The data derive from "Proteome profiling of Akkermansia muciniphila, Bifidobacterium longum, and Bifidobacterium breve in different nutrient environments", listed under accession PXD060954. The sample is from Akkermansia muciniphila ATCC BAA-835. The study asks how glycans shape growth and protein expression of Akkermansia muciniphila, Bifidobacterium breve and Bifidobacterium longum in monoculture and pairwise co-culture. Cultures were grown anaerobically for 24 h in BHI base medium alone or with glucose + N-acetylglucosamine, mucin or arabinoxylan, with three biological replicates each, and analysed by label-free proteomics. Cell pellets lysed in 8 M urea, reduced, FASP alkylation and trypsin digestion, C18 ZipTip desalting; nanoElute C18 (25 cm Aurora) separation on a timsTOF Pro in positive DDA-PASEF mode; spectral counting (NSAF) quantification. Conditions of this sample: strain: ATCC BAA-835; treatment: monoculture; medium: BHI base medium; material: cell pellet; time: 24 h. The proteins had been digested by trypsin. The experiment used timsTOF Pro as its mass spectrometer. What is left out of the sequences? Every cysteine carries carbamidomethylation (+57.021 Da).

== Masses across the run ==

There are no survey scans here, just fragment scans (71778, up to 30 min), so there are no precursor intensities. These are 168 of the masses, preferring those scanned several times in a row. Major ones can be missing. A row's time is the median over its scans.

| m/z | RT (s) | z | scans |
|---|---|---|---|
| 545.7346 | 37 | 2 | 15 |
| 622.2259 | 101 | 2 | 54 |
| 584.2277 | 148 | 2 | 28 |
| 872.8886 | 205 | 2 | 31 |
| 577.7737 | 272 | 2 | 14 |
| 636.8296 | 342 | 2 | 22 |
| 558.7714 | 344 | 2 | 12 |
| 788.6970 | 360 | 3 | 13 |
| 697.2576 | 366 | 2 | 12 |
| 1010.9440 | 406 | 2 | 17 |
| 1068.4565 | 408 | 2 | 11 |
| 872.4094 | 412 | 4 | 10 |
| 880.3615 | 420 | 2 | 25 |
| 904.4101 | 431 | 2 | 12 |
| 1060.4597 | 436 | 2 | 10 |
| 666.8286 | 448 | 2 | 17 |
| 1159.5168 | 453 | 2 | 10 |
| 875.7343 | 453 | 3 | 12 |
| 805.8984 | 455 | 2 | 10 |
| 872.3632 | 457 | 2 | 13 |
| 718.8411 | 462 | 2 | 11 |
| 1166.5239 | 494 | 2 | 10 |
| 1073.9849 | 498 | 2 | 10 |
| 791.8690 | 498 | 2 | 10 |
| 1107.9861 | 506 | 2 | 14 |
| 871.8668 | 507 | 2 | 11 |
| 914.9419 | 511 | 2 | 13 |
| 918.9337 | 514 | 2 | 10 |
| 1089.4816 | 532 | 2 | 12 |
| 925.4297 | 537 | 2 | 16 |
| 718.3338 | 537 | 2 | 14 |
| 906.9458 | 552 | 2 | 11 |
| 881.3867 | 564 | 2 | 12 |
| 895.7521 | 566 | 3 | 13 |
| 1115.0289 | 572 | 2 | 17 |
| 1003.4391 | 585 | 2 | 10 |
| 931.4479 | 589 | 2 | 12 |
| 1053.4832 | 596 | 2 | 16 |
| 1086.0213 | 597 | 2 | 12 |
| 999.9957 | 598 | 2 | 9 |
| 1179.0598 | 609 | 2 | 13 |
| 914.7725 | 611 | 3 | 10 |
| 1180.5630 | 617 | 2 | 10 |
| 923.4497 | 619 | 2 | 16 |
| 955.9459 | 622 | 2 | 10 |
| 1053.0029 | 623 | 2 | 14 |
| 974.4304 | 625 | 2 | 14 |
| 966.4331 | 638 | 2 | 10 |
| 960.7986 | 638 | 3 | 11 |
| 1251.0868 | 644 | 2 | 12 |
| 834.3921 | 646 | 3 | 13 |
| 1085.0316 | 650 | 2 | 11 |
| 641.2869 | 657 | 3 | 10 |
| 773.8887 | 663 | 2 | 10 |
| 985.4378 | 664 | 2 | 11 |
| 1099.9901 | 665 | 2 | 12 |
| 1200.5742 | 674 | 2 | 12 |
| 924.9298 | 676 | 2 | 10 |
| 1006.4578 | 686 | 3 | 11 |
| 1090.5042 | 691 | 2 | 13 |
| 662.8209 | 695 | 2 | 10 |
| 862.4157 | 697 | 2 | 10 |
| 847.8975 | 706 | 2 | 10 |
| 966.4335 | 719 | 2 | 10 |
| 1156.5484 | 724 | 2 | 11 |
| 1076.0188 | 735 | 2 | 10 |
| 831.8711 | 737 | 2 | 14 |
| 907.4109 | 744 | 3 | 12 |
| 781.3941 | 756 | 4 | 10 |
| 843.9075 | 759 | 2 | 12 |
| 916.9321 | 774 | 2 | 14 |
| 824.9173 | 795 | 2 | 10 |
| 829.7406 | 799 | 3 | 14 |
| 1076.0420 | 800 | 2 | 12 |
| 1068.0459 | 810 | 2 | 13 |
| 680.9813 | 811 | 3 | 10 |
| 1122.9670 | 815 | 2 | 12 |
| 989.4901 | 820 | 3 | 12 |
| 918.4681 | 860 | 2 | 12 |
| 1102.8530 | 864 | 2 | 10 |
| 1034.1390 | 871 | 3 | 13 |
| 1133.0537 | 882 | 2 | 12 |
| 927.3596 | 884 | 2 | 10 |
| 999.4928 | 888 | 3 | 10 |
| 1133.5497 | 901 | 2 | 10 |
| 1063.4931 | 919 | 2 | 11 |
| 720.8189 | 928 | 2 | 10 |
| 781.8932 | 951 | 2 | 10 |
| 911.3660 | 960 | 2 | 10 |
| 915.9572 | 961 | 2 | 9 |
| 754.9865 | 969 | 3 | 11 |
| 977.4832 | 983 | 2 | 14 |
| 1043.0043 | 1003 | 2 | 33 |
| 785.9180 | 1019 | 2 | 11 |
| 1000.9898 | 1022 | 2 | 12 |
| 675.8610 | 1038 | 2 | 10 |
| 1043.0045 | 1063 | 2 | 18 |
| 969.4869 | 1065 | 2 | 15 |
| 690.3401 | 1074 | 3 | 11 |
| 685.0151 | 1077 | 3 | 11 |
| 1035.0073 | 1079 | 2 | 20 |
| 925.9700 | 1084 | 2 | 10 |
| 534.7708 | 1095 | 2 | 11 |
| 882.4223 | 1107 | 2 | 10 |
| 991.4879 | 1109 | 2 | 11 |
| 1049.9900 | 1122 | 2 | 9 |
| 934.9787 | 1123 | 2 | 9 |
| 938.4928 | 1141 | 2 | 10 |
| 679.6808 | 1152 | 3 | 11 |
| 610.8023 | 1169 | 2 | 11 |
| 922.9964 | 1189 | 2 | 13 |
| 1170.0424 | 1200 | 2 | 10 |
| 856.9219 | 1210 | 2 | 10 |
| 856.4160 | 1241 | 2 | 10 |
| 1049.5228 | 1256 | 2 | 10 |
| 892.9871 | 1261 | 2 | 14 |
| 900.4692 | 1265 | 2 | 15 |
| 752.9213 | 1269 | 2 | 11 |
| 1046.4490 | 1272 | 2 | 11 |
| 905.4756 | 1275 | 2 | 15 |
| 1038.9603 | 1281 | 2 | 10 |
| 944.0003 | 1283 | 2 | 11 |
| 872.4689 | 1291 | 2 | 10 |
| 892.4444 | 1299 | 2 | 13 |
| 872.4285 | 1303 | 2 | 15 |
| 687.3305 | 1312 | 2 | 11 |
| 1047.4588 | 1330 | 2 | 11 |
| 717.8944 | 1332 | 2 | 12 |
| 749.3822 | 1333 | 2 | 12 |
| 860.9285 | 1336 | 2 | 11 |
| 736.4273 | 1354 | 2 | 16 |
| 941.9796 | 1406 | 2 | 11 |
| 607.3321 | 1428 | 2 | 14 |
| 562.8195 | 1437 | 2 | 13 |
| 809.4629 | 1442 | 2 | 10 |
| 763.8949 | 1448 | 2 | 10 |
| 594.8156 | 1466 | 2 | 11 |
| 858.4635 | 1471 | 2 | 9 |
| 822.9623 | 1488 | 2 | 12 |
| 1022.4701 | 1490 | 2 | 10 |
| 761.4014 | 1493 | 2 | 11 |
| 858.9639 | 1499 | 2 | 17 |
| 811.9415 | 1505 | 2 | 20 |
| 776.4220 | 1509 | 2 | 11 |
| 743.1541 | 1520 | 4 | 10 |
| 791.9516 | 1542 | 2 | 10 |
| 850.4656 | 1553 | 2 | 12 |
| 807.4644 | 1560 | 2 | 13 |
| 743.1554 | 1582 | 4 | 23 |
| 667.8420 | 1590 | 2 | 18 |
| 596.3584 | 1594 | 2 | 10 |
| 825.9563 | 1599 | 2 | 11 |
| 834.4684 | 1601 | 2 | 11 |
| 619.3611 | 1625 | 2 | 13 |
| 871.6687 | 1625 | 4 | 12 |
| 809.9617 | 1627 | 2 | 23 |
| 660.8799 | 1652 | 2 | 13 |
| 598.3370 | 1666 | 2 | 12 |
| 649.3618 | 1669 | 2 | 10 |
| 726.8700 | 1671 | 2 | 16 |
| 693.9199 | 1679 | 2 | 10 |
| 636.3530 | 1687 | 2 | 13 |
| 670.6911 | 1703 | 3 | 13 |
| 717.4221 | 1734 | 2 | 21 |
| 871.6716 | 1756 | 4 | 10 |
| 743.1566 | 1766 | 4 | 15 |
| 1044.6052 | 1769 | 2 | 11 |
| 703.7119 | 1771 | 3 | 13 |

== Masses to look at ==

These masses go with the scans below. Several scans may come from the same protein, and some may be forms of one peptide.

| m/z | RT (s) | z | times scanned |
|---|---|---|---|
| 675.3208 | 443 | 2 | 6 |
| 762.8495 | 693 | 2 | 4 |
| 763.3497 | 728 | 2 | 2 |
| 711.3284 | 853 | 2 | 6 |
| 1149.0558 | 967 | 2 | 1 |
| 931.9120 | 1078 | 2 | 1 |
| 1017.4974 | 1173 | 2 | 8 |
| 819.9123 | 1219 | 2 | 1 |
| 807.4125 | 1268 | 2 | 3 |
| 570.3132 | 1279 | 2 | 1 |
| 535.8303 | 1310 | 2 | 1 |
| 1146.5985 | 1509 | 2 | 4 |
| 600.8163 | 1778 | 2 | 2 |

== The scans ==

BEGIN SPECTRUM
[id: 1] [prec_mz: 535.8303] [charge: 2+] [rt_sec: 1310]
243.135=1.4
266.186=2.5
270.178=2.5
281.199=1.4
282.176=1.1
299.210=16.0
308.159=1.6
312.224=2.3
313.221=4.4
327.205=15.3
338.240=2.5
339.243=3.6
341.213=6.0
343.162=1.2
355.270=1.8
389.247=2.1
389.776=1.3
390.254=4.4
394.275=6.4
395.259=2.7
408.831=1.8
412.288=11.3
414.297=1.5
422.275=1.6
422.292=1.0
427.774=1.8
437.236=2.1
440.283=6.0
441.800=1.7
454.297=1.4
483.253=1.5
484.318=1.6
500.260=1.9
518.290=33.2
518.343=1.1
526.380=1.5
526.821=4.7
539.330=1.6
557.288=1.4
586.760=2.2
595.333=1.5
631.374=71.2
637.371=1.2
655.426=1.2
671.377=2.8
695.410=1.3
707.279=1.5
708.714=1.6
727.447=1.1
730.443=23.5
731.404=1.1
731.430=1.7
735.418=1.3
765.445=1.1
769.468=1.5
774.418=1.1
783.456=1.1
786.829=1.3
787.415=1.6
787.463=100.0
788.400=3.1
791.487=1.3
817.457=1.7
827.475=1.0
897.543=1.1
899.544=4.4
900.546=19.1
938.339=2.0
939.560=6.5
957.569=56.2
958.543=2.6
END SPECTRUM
Interpretation: IGLGVLETLR, 99%
Fragment assignments: [(787.463, "y7"), (631.374, "y5"), (957.569, "y9"), (518.290, "y4"), (730.443, "y6"), (900.546, "y8"), (412.288, "a5"), (939.560, "y9-H2O"), (440.283, "b5"), (341.213, "b4"), (526.821, "precursor-H2O(2+)"), (313.221, "a4"), (270.178, "internal LGV"), (266.186, "b3-H2O"), (389.247, "y3"), (422.275, "b5-H2O"), (243.135, "internal LE"), (783.456, "b8"), (765.445, "b8-H2O")]

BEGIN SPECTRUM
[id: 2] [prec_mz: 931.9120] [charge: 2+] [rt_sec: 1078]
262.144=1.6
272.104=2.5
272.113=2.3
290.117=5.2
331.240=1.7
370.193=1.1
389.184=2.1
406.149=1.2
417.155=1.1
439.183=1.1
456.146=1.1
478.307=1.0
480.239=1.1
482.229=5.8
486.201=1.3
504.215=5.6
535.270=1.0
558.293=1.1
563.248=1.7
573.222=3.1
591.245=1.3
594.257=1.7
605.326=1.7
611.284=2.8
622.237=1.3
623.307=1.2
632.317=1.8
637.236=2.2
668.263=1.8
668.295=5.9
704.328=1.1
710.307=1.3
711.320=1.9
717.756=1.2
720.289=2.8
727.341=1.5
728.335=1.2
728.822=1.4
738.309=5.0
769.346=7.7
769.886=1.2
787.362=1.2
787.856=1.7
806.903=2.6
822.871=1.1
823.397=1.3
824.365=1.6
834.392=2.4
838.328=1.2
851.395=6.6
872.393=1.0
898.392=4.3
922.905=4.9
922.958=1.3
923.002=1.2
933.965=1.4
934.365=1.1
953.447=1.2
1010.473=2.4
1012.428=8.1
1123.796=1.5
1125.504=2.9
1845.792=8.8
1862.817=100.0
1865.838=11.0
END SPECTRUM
Interpretation: MSAVDSFINETGEGYSR, 99%
Fragment assignments: [(1862.817, "precursor"), (1012.428, "y9"), (769.346, "y7"), (851.395, "b8"), (668.295, "y6"), (482.229, "y4"), (504.215, "b5"), (290.117, "b3"), (738.309, "b7"), (922.905, "precursor-H2O(2+)"), (898.392, "y8"), (1125.504, "y10"), (611.284, "y5"), (720.289, "b7-H2O"), (272.104, "b3-H2O"), (389.184, "b4"), (594.257, "y5-NH3"), (563.248, "a6"), (728.822, "y13-H2O(2+)"), (486.201, "b5-H2O"), (591.245, "b6"), (823.397, "a8"), (787.362, "y14(2+)"), (822.871, "y15(2+)")]

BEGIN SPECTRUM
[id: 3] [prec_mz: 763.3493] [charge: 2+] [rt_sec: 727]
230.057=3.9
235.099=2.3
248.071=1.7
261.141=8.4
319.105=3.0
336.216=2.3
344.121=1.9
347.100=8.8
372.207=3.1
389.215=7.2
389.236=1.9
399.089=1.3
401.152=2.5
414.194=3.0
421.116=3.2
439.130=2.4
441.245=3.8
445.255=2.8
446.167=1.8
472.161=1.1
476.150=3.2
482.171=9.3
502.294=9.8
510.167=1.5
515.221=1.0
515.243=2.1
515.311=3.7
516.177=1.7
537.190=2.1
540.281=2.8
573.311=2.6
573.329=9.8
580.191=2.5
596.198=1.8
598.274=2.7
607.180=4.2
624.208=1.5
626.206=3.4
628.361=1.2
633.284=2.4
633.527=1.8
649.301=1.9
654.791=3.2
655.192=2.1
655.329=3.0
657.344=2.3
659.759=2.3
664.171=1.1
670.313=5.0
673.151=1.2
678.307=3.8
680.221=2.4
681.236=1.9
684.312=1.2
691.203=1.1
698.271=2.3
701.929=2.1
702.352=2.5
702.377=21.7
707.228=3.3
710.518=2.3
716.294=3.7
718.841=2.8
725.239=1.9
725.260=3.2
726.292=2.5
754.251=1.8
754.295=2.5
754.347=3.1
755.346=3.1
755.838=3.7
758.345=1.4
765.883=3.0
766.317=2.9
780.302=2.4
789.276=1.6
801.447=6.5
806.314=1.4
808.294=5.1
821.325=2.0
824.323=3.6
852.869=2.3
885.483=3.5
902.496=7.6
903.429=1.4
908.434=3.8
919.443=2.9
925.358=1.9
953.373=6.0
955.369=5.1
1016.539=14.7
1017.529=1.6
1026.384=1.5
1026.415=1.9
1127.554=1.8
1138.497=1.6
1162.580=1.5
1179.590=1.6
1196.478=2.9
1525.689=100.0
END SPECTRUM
Interpretation: ANCYDTVEAIQNK, 99%
Fragment assignments: [(1525.689, "precursor"), (702.377, "y6"), (502.294, "y4"), (573.329, "y5"), (902.496, "y8"), (389.215, "y3"), (801.447, "y7"), (953.373, "b8"), (607.180, "b5-NH3"), (824.323, "b7"), (725.260, "b6"), (754.347, "precursor-H2O(2+)"), (439.130, "internal CYD"), (1017.529, "y9"), (624.208, "b5"), (1162.580, "y10-H2O"), (806.314, "b7-H2O")]

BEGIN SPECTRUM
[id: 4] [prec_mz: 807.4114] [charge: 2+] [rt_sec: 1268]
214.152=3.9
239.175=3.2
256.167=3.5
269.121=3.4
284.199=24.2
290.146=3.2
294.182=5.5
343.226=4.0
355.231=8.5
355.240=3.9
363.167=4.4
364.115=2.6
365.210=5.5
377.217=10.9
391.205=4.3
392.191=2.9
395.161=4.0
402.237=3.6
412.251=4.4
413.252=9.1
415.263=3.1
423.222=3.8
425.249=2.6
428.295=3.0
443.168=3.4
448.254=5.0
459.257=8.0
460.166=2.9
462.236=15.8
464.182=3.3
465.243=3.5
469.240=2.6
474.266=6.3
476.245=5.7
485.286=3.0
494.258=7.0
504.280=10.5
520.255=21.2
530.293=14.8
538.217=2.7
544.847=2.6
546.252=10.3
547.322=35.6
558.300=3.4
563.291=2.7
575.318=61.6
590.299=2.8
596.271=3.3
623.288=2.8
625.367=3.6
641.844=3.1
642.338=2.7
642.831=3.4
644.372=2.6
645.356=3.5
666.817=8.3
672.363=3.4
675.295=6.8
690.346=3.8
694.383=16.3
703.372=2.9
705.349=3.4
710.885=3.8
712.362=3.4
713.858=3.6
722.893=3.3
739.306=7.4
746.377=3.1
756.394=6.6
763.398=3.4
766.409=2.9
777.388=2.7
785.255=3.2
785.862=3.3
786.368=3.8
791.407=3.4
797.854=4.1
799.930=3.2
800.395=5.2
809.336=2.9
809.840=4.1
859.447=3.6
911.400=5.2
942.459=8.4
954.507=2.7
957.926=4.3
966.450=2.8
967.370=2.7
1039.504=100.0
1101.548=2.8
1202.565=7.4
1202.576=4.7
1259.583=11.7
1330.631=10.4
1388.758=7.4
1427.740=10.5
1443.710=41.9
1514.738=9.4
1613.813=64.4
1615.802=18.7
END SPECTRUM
Interpretation: VALAGYPADYVEAFK, 99%
Fragment assignments: [(1039.504, "y9"), (1613.813, "precursor"), (575.318, "b6"), (1443.710, "y13"), (547.322, "a6"), (284.199, "b3"), (520.255, "y9(2+)"), (1259.583, "y11"), (1330.631, "y12"), (546.252, "internal PADYV"), (1514.738, "y14"), (355.231, "b4"), (942.459, "y8"), (494.258, "y4"), (675.295, "internal PADYVE"), (756.394, "y6"), (476.245, "y4-H2O"), (294.182, "y2"), (1202.576, "y10"), (412.251, "b5"), (713.858, "y13-NH3(2+)"), (256.167, "internal ALA"), (672.363, "b7"), (644.372, "a7")]

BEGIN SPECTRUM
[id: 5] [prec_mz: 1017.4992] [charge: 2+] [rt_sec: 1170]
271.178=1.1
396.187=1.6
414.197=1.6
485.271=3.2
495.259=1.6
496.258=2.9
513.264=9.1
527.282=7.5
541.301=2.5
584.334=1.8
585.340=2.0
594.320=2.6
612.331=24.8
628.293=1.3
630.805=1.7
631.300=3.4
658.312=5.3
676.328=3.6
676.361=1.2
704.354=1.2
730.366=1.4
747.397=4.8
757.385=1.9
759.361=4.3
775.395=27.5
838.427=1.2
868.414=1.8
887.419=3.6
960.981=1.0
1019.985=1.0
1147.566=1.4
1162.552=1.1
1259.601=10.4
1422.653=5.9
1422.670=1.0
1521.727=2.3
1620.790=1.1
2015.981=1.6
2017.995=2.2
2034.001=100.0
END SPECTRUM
Interpretation: AGGLDVVYPAGFQTPEDAAR, 90%
Fragment assignments: [(775.395, "b8"), (612.331, "b7"), (1259.601, "y12"), (513.264, "b6"), (658.312, "y6"), (747.397, "a8"), (759.361, "y7"), (887.419, "y8"), (485.271, "a6"), (594.320, "b7-H2O"), (1521.727, "y14"), (757.385, "b8-H2O"), (584.334, "a7"), (868.414, "y16(2+)"), (495.259, "b6-H2O"), (414.197, "b5"), (396.187, "b5-H2O"), (1147.566, "b12"), (1620.790, "y15"), (1162.552, "y11"), (1422.670, "y13")]

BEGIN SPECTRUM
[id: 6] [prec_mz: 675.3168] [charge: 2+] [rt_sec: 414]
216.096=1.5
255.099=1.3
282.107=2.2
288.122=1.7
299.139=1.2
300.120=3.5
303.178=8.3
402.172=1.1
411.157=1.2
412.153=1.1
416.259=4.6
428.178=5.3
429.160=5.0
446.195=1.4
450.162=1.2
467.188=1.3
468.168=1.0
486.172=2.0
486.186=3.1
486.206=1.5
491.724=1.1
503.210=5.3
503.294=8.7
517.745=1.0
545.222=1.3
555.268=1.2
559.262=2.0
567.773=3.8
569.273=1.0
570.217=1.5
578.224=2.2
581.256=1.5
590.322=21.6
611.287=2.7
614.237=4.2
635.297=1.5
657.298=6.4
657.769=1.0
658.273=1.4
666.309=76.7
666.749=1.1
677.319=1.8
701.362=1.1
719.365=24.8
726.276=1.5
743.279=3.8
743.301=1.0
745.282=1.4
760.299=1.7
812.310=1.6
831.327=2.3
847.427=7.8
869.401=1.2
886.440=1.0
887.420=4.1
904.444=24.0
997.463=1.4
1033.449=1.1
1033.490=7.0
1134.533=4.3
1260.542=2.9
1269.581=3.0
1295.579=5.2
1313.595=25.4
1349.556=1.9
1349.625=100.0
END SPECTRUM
Interpretation: QSTEGQESSIQR, 99%
Fragment assignments: [(1349.625, "precursor"), (666.309, "precursor-H2O(2+)"), (719.365, "y6"), (904.444, "y8"), (590.322, "y5"), (503.294, "y4"), (303.178, "y2"), (847.427, "y7"), (1033.490, "y9"), (428.178, "b4-H2O"), (503.210, "b5"), (429.160, "b4-NH3"), (416.259, "y3"), (1134.533, "y10"), (614.237, "b6-NH3"), (887.420, "y8-NH3"), (743.279, "b7-NH3"), (567.773, "y10(2+)"), (300.120, "b3-NH3"), (486.186, "b5-NH3"), (611.287, "y11(2+)"), (559.262, "y10-NH3(2+)"), (760.299, "b7"), (216.096, "b2"), (446.195, "b4"), (299.139, "b3-H2O"), (701.362, "y6-H2O"), (886.440, "y8-H2O")]

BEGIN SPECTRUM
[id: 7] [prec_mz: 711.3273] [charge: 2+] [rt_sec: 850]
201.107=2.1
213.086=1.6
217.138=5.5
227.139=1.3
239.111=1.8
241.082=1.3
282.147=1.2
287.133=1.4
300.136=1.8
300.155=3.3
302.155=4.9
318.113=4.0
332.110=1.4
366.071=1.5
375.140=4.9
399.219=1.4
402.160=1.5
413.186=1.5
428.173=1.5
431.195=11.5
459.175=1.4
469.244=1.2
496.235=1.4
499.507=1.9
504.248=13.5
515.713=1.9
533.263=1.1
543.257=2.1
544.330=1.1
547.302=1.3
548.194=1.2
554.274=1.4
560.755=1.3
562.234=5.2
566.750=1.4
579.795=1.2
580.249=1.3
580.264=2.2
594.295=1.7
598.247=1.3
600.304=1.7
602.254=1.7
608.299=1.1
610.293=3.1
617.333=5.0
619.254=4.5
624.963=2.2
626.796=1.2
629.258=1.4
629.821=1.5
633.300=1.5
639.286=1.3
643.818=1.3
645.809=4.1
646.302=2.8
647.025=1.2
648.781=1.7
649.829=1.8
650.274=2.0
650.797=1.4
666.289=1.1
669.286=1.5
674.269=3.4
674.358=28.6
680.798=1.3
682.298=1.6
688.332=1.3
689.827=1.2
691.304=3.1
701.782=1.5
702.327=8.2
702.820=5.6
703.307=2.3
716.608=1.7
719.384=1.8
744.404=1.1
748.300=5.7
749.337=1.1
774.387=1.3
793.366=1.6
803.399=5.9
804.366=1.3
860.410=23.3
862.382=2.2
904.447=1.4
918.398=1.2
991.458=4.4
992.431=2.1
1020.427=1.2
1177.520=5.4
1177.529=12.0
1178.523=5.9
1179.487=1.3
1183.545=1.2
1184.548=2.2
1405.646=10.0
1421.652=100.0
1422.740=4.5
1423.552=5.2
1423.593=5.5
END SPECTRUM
Interpretation: MIGEMGEGLSGGQR, 99%
Fragment assignments: [(1421.652, "precursor"), (674.358, "y7"), (860.410, "y9"), (504.248, "y5"), (1177.529, "y12"), (431.195, "b4"), (702.327, "precursor-H2O(2+)"), (803.399, "y8"), (1178.523, "y12 iso1"), (748.300, "b7"), (702.820, "precursor-NH3(2+)"), (217.138, "a2"), (562.234, "b5"), (617.333, "y6"), (302.155, "b3"), (619.254, "b6"), (991.458, "y10"), (645.809, "y13(2+)"), (318.113, "internal GEM"), (300.155, "internal IGE"), (580.264, "y12-H2O(2+)"), (600.304, "y6-NH3"), (413.186, "b4-H2O"), (496.235, "y10(2+)"), (560.755, "y11(2+)"), (918.398, "b9")]

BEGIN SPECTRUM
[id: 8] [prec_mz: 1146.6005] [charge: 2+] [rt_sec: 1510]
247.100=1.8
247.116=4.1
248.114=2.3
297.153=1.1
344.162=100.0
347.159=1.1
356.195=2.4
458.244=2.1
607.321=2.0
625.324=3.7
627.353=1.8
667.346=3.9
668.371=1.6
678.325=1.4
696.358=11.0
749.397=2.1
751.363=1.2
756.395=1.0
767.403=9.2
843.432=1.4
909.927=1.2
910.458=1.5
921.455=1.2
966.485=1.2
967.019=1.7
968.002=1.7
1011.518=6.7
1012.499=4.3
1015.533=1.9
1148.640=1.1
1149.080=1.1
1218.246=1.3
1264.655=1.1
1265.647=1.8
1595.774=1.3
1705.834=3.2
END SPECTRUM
Interpretation: unidentified

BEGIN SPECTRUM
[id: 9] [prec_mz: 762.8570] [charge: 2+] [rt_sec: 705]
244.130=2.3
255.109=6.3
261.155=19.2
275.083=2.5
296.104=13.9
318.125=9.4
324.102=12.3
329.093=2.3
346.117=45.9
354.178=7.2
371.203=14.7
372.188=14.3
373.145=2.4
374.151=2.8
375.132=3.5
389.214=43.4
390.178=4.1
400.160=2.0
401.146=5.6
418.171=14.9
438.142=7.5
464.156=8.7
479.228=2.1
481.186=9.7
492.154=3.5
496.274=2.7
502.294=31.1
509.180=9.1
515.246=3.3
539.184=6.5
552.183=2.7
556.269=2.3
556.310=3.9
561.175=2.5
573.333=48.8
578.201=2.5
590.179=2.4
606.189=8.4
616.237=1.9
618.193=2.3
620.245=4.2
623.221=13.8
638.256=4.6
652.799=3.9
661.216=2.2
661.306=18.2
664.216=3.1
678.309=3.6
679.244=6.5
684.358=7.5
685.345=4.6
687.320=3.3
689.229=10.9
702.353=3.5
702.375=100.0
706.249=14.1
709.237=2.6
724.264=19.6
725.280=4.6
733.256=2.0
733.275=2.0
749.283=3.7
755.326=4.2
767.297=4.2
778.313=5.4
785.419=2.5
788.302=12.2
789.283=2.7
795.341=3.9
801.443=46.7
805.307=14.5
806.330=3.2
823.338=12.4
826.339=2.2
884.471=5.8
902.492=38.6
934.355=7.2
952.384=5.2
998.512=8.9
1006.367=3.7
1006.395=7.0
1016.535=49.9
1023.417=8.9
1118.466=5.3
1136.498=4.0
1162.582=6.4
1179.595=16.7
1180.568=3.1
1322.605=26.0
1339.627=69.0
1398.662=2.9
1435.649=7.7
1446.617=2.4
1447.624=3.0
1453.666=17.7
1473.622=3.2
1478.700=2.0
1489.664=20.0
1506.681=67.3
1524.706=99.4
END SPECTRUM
Interpretation: ANCYNTVEAIQNK, 99%
Fragment assignments: [(702.375, "y6"), (1524.706, "precursor"), (1339.627, "y11"), (1016.535, "y9"), (573.333, "y5"), (801.443, "y7"), (346.117, "b3"), (389.214, "y3"), (902.492, "y8"), (502.294, "y4"), (1322.605, "y11-NH3"), (724.264, "b6"), (261.155, "y2"), (661.306, "y11-H2O(2+)"), (1453.666, "y12"), (1179.595, "y10"), (371.203, "y3-H2O"), (372.188, "y3-NH3"), (296.104, "internal CY-CO"), (623.221, "b5"), (823.338, "b7"), (324.102, "internal CY"), (481.186, "a4"), (318.125, "a3"), (509.180, "b4"), (1023.417, "b9"), (606.189, "b5-NH3"), (1435.649, "y12-H2O"), (438.142, "internal NCY"), (1006.395, "b9-NH3"), (952.384, "b8"), (685.345, "y6-NH3"), (1136.498, "b10"), (795.341, "a7"), (556.310, "y5-NH3"), (492.154, "b4-NH3"), (552.183, "internal NCYN"), (244.130, "y2-NH3"), (329.093, "b3-NH3")]

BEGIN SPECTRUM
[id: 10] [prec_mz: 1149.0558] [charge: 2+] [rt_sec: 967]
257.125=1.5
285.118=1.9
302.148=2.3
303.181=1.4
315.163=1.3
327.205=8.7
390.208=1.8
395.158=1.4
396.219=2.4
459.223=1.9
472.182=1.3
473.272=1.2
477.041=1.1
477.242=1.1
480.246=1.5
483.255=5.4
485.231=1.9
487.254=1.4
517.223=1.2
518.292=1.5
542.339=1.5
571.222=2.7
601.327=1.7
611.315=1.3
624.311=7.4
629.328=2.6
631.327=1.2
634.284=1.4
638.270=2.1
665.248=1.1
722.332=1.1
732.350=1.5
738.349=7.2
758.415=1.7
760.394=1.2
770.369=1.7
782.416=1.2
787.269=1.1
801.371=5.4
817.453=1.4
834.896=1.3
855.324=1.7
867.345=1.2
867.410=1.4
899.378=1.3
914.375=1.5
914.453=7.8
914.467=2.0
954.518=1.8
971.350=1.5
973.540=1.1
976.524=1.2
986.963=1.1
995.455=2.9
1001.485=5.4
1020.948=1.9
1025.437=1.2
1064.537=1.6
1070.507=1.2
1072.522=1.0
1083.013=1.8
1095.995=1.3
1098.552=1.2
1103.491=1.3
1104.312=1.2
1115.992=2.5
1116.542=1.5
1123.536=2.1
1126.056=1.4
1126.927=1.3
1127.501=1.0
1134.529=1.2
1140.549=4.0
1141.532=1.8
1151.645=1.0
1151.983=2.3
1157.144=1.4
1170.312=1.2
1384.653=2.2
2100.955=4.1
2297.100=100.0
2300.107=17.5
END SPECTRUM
Interpretation: VVQSSQGDLSSTLQENFSSQR, 99%
Fragment assignments: [(2297.100, "precursor"), (327.205, "b3"), (914.453, "b9"), (624.311, "y5"), (738.349, "y6"), (801.371, "b8"), (483.255, "b5-H2O"), (1001.485, "b10"), (1140.549, "precursor-NH3(2+)"), (995.455, "y8"), (629.328, "b6"), (396.219, "b4-H2O"), (459.223, "y4-H2O"), (390.208, "y3"), (601.327, "a6"), (303.181, "y2"), (867.410, "y7"), (834.896, "y15(2+)"), (611.315, "b6-H2O"), (1070.507, "b11-H2O"), (477.242, "y4")]

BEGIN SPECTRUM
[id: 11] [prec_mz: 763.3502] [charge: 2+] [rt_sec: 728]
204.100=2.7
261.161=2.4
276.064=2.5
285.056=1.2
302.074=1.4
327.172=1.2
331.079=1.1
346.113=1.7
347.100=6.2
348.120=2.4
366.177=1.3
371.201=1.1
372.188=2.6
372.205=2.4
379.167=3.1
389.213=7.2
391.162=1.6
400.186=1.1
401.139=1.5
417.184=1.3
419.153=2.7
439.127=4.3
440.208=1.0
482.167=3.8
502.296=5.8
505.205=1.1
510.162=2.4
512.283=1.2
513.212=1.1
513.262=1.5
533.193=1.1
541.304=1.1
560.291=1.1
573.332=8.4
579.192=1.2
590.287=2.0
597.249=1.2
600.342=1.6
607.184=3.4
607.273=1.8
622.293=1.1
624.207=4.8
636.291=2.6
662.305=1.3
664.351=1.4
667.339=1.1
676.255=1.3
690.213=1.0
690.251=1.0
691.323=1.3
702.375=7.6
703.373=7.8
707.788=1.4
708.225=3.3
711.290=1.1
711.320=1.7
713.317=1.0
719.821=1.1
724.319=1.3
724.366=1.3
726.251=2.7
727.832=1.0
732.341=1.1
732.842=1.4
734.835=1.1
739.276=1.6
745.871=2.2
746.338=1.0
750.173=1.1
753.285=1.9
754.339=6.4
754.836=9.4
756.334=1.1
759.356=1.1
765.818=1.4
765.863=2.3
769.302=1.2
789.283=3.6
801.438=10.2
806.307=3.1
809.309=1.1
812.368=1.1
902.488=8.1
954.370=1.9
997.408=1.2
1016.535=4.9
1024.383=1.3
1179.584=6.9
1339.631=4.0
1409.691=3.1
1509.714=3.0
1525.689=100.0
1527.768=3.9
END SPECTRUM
The same precursor as scan 3 and at about the same time. Shared peaks include that scan's b5, y3, y4, y5, y6, y7 and y8.
Interpretation: ANCYDTVEAIQNK, 99%
Fragment assignments: [(1525.689, "precursor"), (801.438, "y7"), (754.836, "precursor-NH3(2+)"), (573.332, "y5"), (902.488, "y8"), (702.375, "y6"), (389.213, "y3"), (754.339, "precursor-H2O(2+)"), (502.296, "y4"), (624.207, "b5"), (439.127, "internal CYD"), (607.184, "b5-NH3"), (708.225, "b6-NH3"), (806.307, "b7-H2O"), (372.188, "y3-NH3"), (346.113, "b3"), (371.201, "y3-H2O"), (727.832, "y12(2+)")]

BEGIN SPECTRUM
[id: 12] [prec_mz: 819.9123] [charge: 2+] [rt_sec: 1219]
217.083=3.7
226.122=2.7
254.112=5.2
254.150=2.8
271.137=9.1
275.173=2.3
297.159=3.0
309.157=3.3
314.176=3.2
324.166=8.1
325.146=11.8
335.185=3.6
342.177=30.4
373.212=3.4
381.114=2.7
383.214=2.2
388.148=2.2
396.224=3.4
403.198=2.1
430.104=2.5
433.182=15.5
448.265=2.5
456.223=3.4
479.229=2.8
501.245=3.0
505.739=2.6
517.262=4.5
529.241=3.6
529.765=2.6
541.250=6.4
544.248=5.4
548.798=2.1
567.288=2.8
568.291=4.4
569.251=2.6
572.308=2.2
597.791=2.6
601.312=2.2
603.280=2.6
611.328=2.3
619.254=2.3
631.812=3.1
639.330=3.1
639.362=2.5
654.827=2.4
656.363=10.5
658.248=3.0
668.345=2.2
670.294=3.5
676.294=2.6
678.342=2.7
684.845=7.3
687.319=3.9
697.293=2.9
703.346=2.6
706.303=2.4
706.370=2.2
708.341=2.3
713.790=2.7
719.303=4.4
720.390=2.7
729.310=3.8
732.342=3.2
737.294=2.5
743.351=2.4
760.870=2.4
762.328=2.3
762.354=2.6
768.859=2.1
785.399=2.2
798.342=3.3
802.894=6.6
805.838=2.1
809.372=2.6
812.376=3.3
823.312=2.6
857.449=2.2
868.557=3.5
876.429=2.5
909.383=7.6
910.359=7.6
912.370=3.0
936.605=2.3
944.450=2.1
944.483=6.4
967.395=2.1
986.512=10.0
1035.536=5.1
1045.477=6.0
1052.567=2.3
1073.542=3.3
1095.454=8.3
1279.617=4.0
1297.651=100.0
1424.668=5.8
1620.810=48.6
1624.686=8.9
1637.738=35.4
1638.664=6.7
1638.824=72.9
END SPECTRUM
Interpretation: QAAAPGAQFWYLSTK, 90%
Fragment assignments: [(1297.651, "y11"), (1638.824, "precursor"), (342.177, "b4"), (325.146, "b4-NH3"), (271.137, "b3"), (324.166, "b4-H2O"), (684.845, "y12(2+)"), (944.483, "y7"), (254.112, "b3-NH3"), (1279.617, "y11-H2O"), (687.319, "internal PGAQFW"), (335.185, "y3"), (501.245, "internal PGAQF"), (567.288, "b7"), (479.229, "b6-NH3"), (611.328, "y5")]
Probably co-isolated: NGNFIWPGYGDNMR, charge 2, m/z 820.87; its peaks: b4 433.182, b6 732.342, y8 909.383, y9 1095.454

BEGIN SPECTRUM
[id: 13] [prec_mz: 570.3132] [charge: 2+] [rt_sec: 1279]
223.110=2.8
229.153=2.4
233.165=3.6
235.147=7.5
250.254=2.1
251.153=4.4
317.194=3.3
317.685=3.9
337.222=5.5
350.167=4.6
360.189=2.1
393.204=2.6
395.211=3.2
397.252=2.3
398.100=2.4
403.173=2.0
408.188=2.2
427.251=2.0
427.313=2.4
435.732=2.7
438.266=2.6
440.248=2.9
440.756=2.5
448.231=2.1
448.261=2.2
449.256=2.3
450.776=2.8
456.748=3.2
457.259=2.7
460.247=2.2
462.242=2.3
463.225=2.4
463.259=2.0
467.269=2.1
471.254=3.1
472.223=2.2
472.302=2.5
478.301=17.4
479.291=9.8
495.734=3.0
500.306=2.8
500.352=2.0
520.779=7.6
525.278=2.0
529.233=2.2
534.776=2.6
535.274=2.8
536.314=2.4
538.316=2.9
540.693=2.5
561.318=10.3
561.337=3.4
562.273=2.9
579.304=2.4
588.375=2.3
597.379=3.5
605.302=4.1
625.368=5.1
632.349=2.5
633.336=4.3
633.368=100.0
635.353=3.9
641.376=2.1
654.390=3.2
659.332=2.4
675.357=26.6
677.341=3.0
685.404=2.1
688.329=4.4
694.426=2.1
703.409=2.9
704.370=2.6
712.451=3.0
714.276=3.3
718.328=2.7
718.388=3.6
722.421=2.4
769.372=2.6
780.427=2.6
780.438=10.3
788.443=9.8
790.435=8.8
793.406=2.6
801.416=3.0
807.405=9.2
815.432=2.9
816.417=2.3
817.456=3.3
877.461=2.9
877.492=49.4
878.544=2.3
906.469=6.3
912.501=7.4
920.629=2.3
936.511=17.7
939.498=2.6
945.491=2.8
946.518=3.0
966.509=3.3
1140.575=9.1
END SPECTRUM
Interpretation: TTFINLLCR with an M+2 precursor, 25%
Fragment assignments: [(675.357, "y5"), (561.318, "y4"), (788.443, "y6"), (350.167, "b3"), (945.491, "b8-H2O"), (448.231, "y3"), (463.259, "b4")]

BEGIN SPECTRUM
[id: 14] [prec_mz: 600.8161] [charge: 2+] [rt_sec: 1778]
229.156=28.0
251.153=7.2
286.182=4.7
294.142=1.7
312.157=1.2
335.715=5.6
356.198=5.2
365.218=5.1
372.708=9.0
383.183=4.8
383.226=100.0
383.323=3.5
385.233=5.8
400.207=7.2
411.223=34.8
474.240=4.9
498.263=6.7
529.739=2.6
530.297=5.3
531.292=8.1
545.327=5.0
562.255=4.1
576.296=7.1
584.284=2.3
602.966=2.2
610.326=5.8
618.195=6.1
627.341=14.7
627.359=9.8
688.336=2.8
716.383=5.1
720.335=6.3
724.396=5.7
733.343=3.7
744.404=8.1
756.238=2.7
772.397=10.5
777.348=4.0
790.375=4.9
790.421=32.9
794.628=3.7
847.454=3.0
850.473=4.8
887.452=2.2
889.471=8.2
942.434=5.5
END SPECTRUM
Interpretation: unidentified

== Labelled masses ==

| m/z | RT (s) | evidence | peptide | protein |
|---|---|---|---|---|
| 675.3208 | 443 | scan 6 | QSTEGQESSIQR | ABC transporter related (B2ULV7) |
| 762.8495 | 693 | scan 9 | ANCYNTVEAIQNK | Methylmalonyl-CoA mutase (B2UNS9) |
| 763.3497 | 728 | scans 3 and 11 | ANCYDTVEAIQNK | Methylmalonyl-CoA mutase (B2UNS9) (or a close relative) |
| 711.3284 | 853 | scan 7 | MIGEMGEGLSGGQR | ABC transporter related (B2ULV7) |
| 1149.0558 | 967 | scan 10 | VVQSSQGDLSSTLQENFSSQR | ABC transporter related (B2ULV7) |
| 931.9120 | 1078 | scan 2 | MSAVDSFINETGEGYSR | ABC transporter related (B2ULV7) |
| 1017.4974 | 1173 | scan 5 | AGGLDVVYPAGFQTPEDAAR | Methylmalonyl-CoA mutase (B2UNS9) |
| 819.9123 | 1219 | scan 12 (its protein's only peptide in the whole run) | QAAAPGAQFWYLSTK | Putative tRNA (cytidine(34)-2'-O)-methyltransferase (B2ULK7) (rests on one peptide) |
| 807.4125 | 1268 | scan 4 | VALAGYPADYVEAFK | Methylmalonyl-CoA mutase (B2UNS9) |
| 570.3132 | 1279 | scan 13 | TTFINLLCR with an M+2 precursor (only a guess) | ABC transporter related (B2ULV7), if the peptide is right |
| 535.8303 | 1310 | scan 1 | IGLGVLETLR | ABC transporter related (B2ULV7) |
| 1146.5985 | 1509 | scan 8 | no label | - |
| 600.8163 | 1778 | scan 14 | no label | - |

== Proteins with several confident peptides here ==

- Scans 1, 2, 6, 7 and 10: 5 peptides of ABC transporter related (Amuc_0157, B2ULV7). These scans cover residues 4-15, 116-125, 224-244 and 481-511 of its 616 residues. Scan 13 may belong here too.
- Scans 3, 4, 5, 9 and 11: 4 peptides of Methylmalonyl-CoA mutase (Amuc_1984, B2UNS9). These scans cover residues 585-604, 643-657 and 669-681 of its 684 residues. 1 of the peptides could also come from a close relative.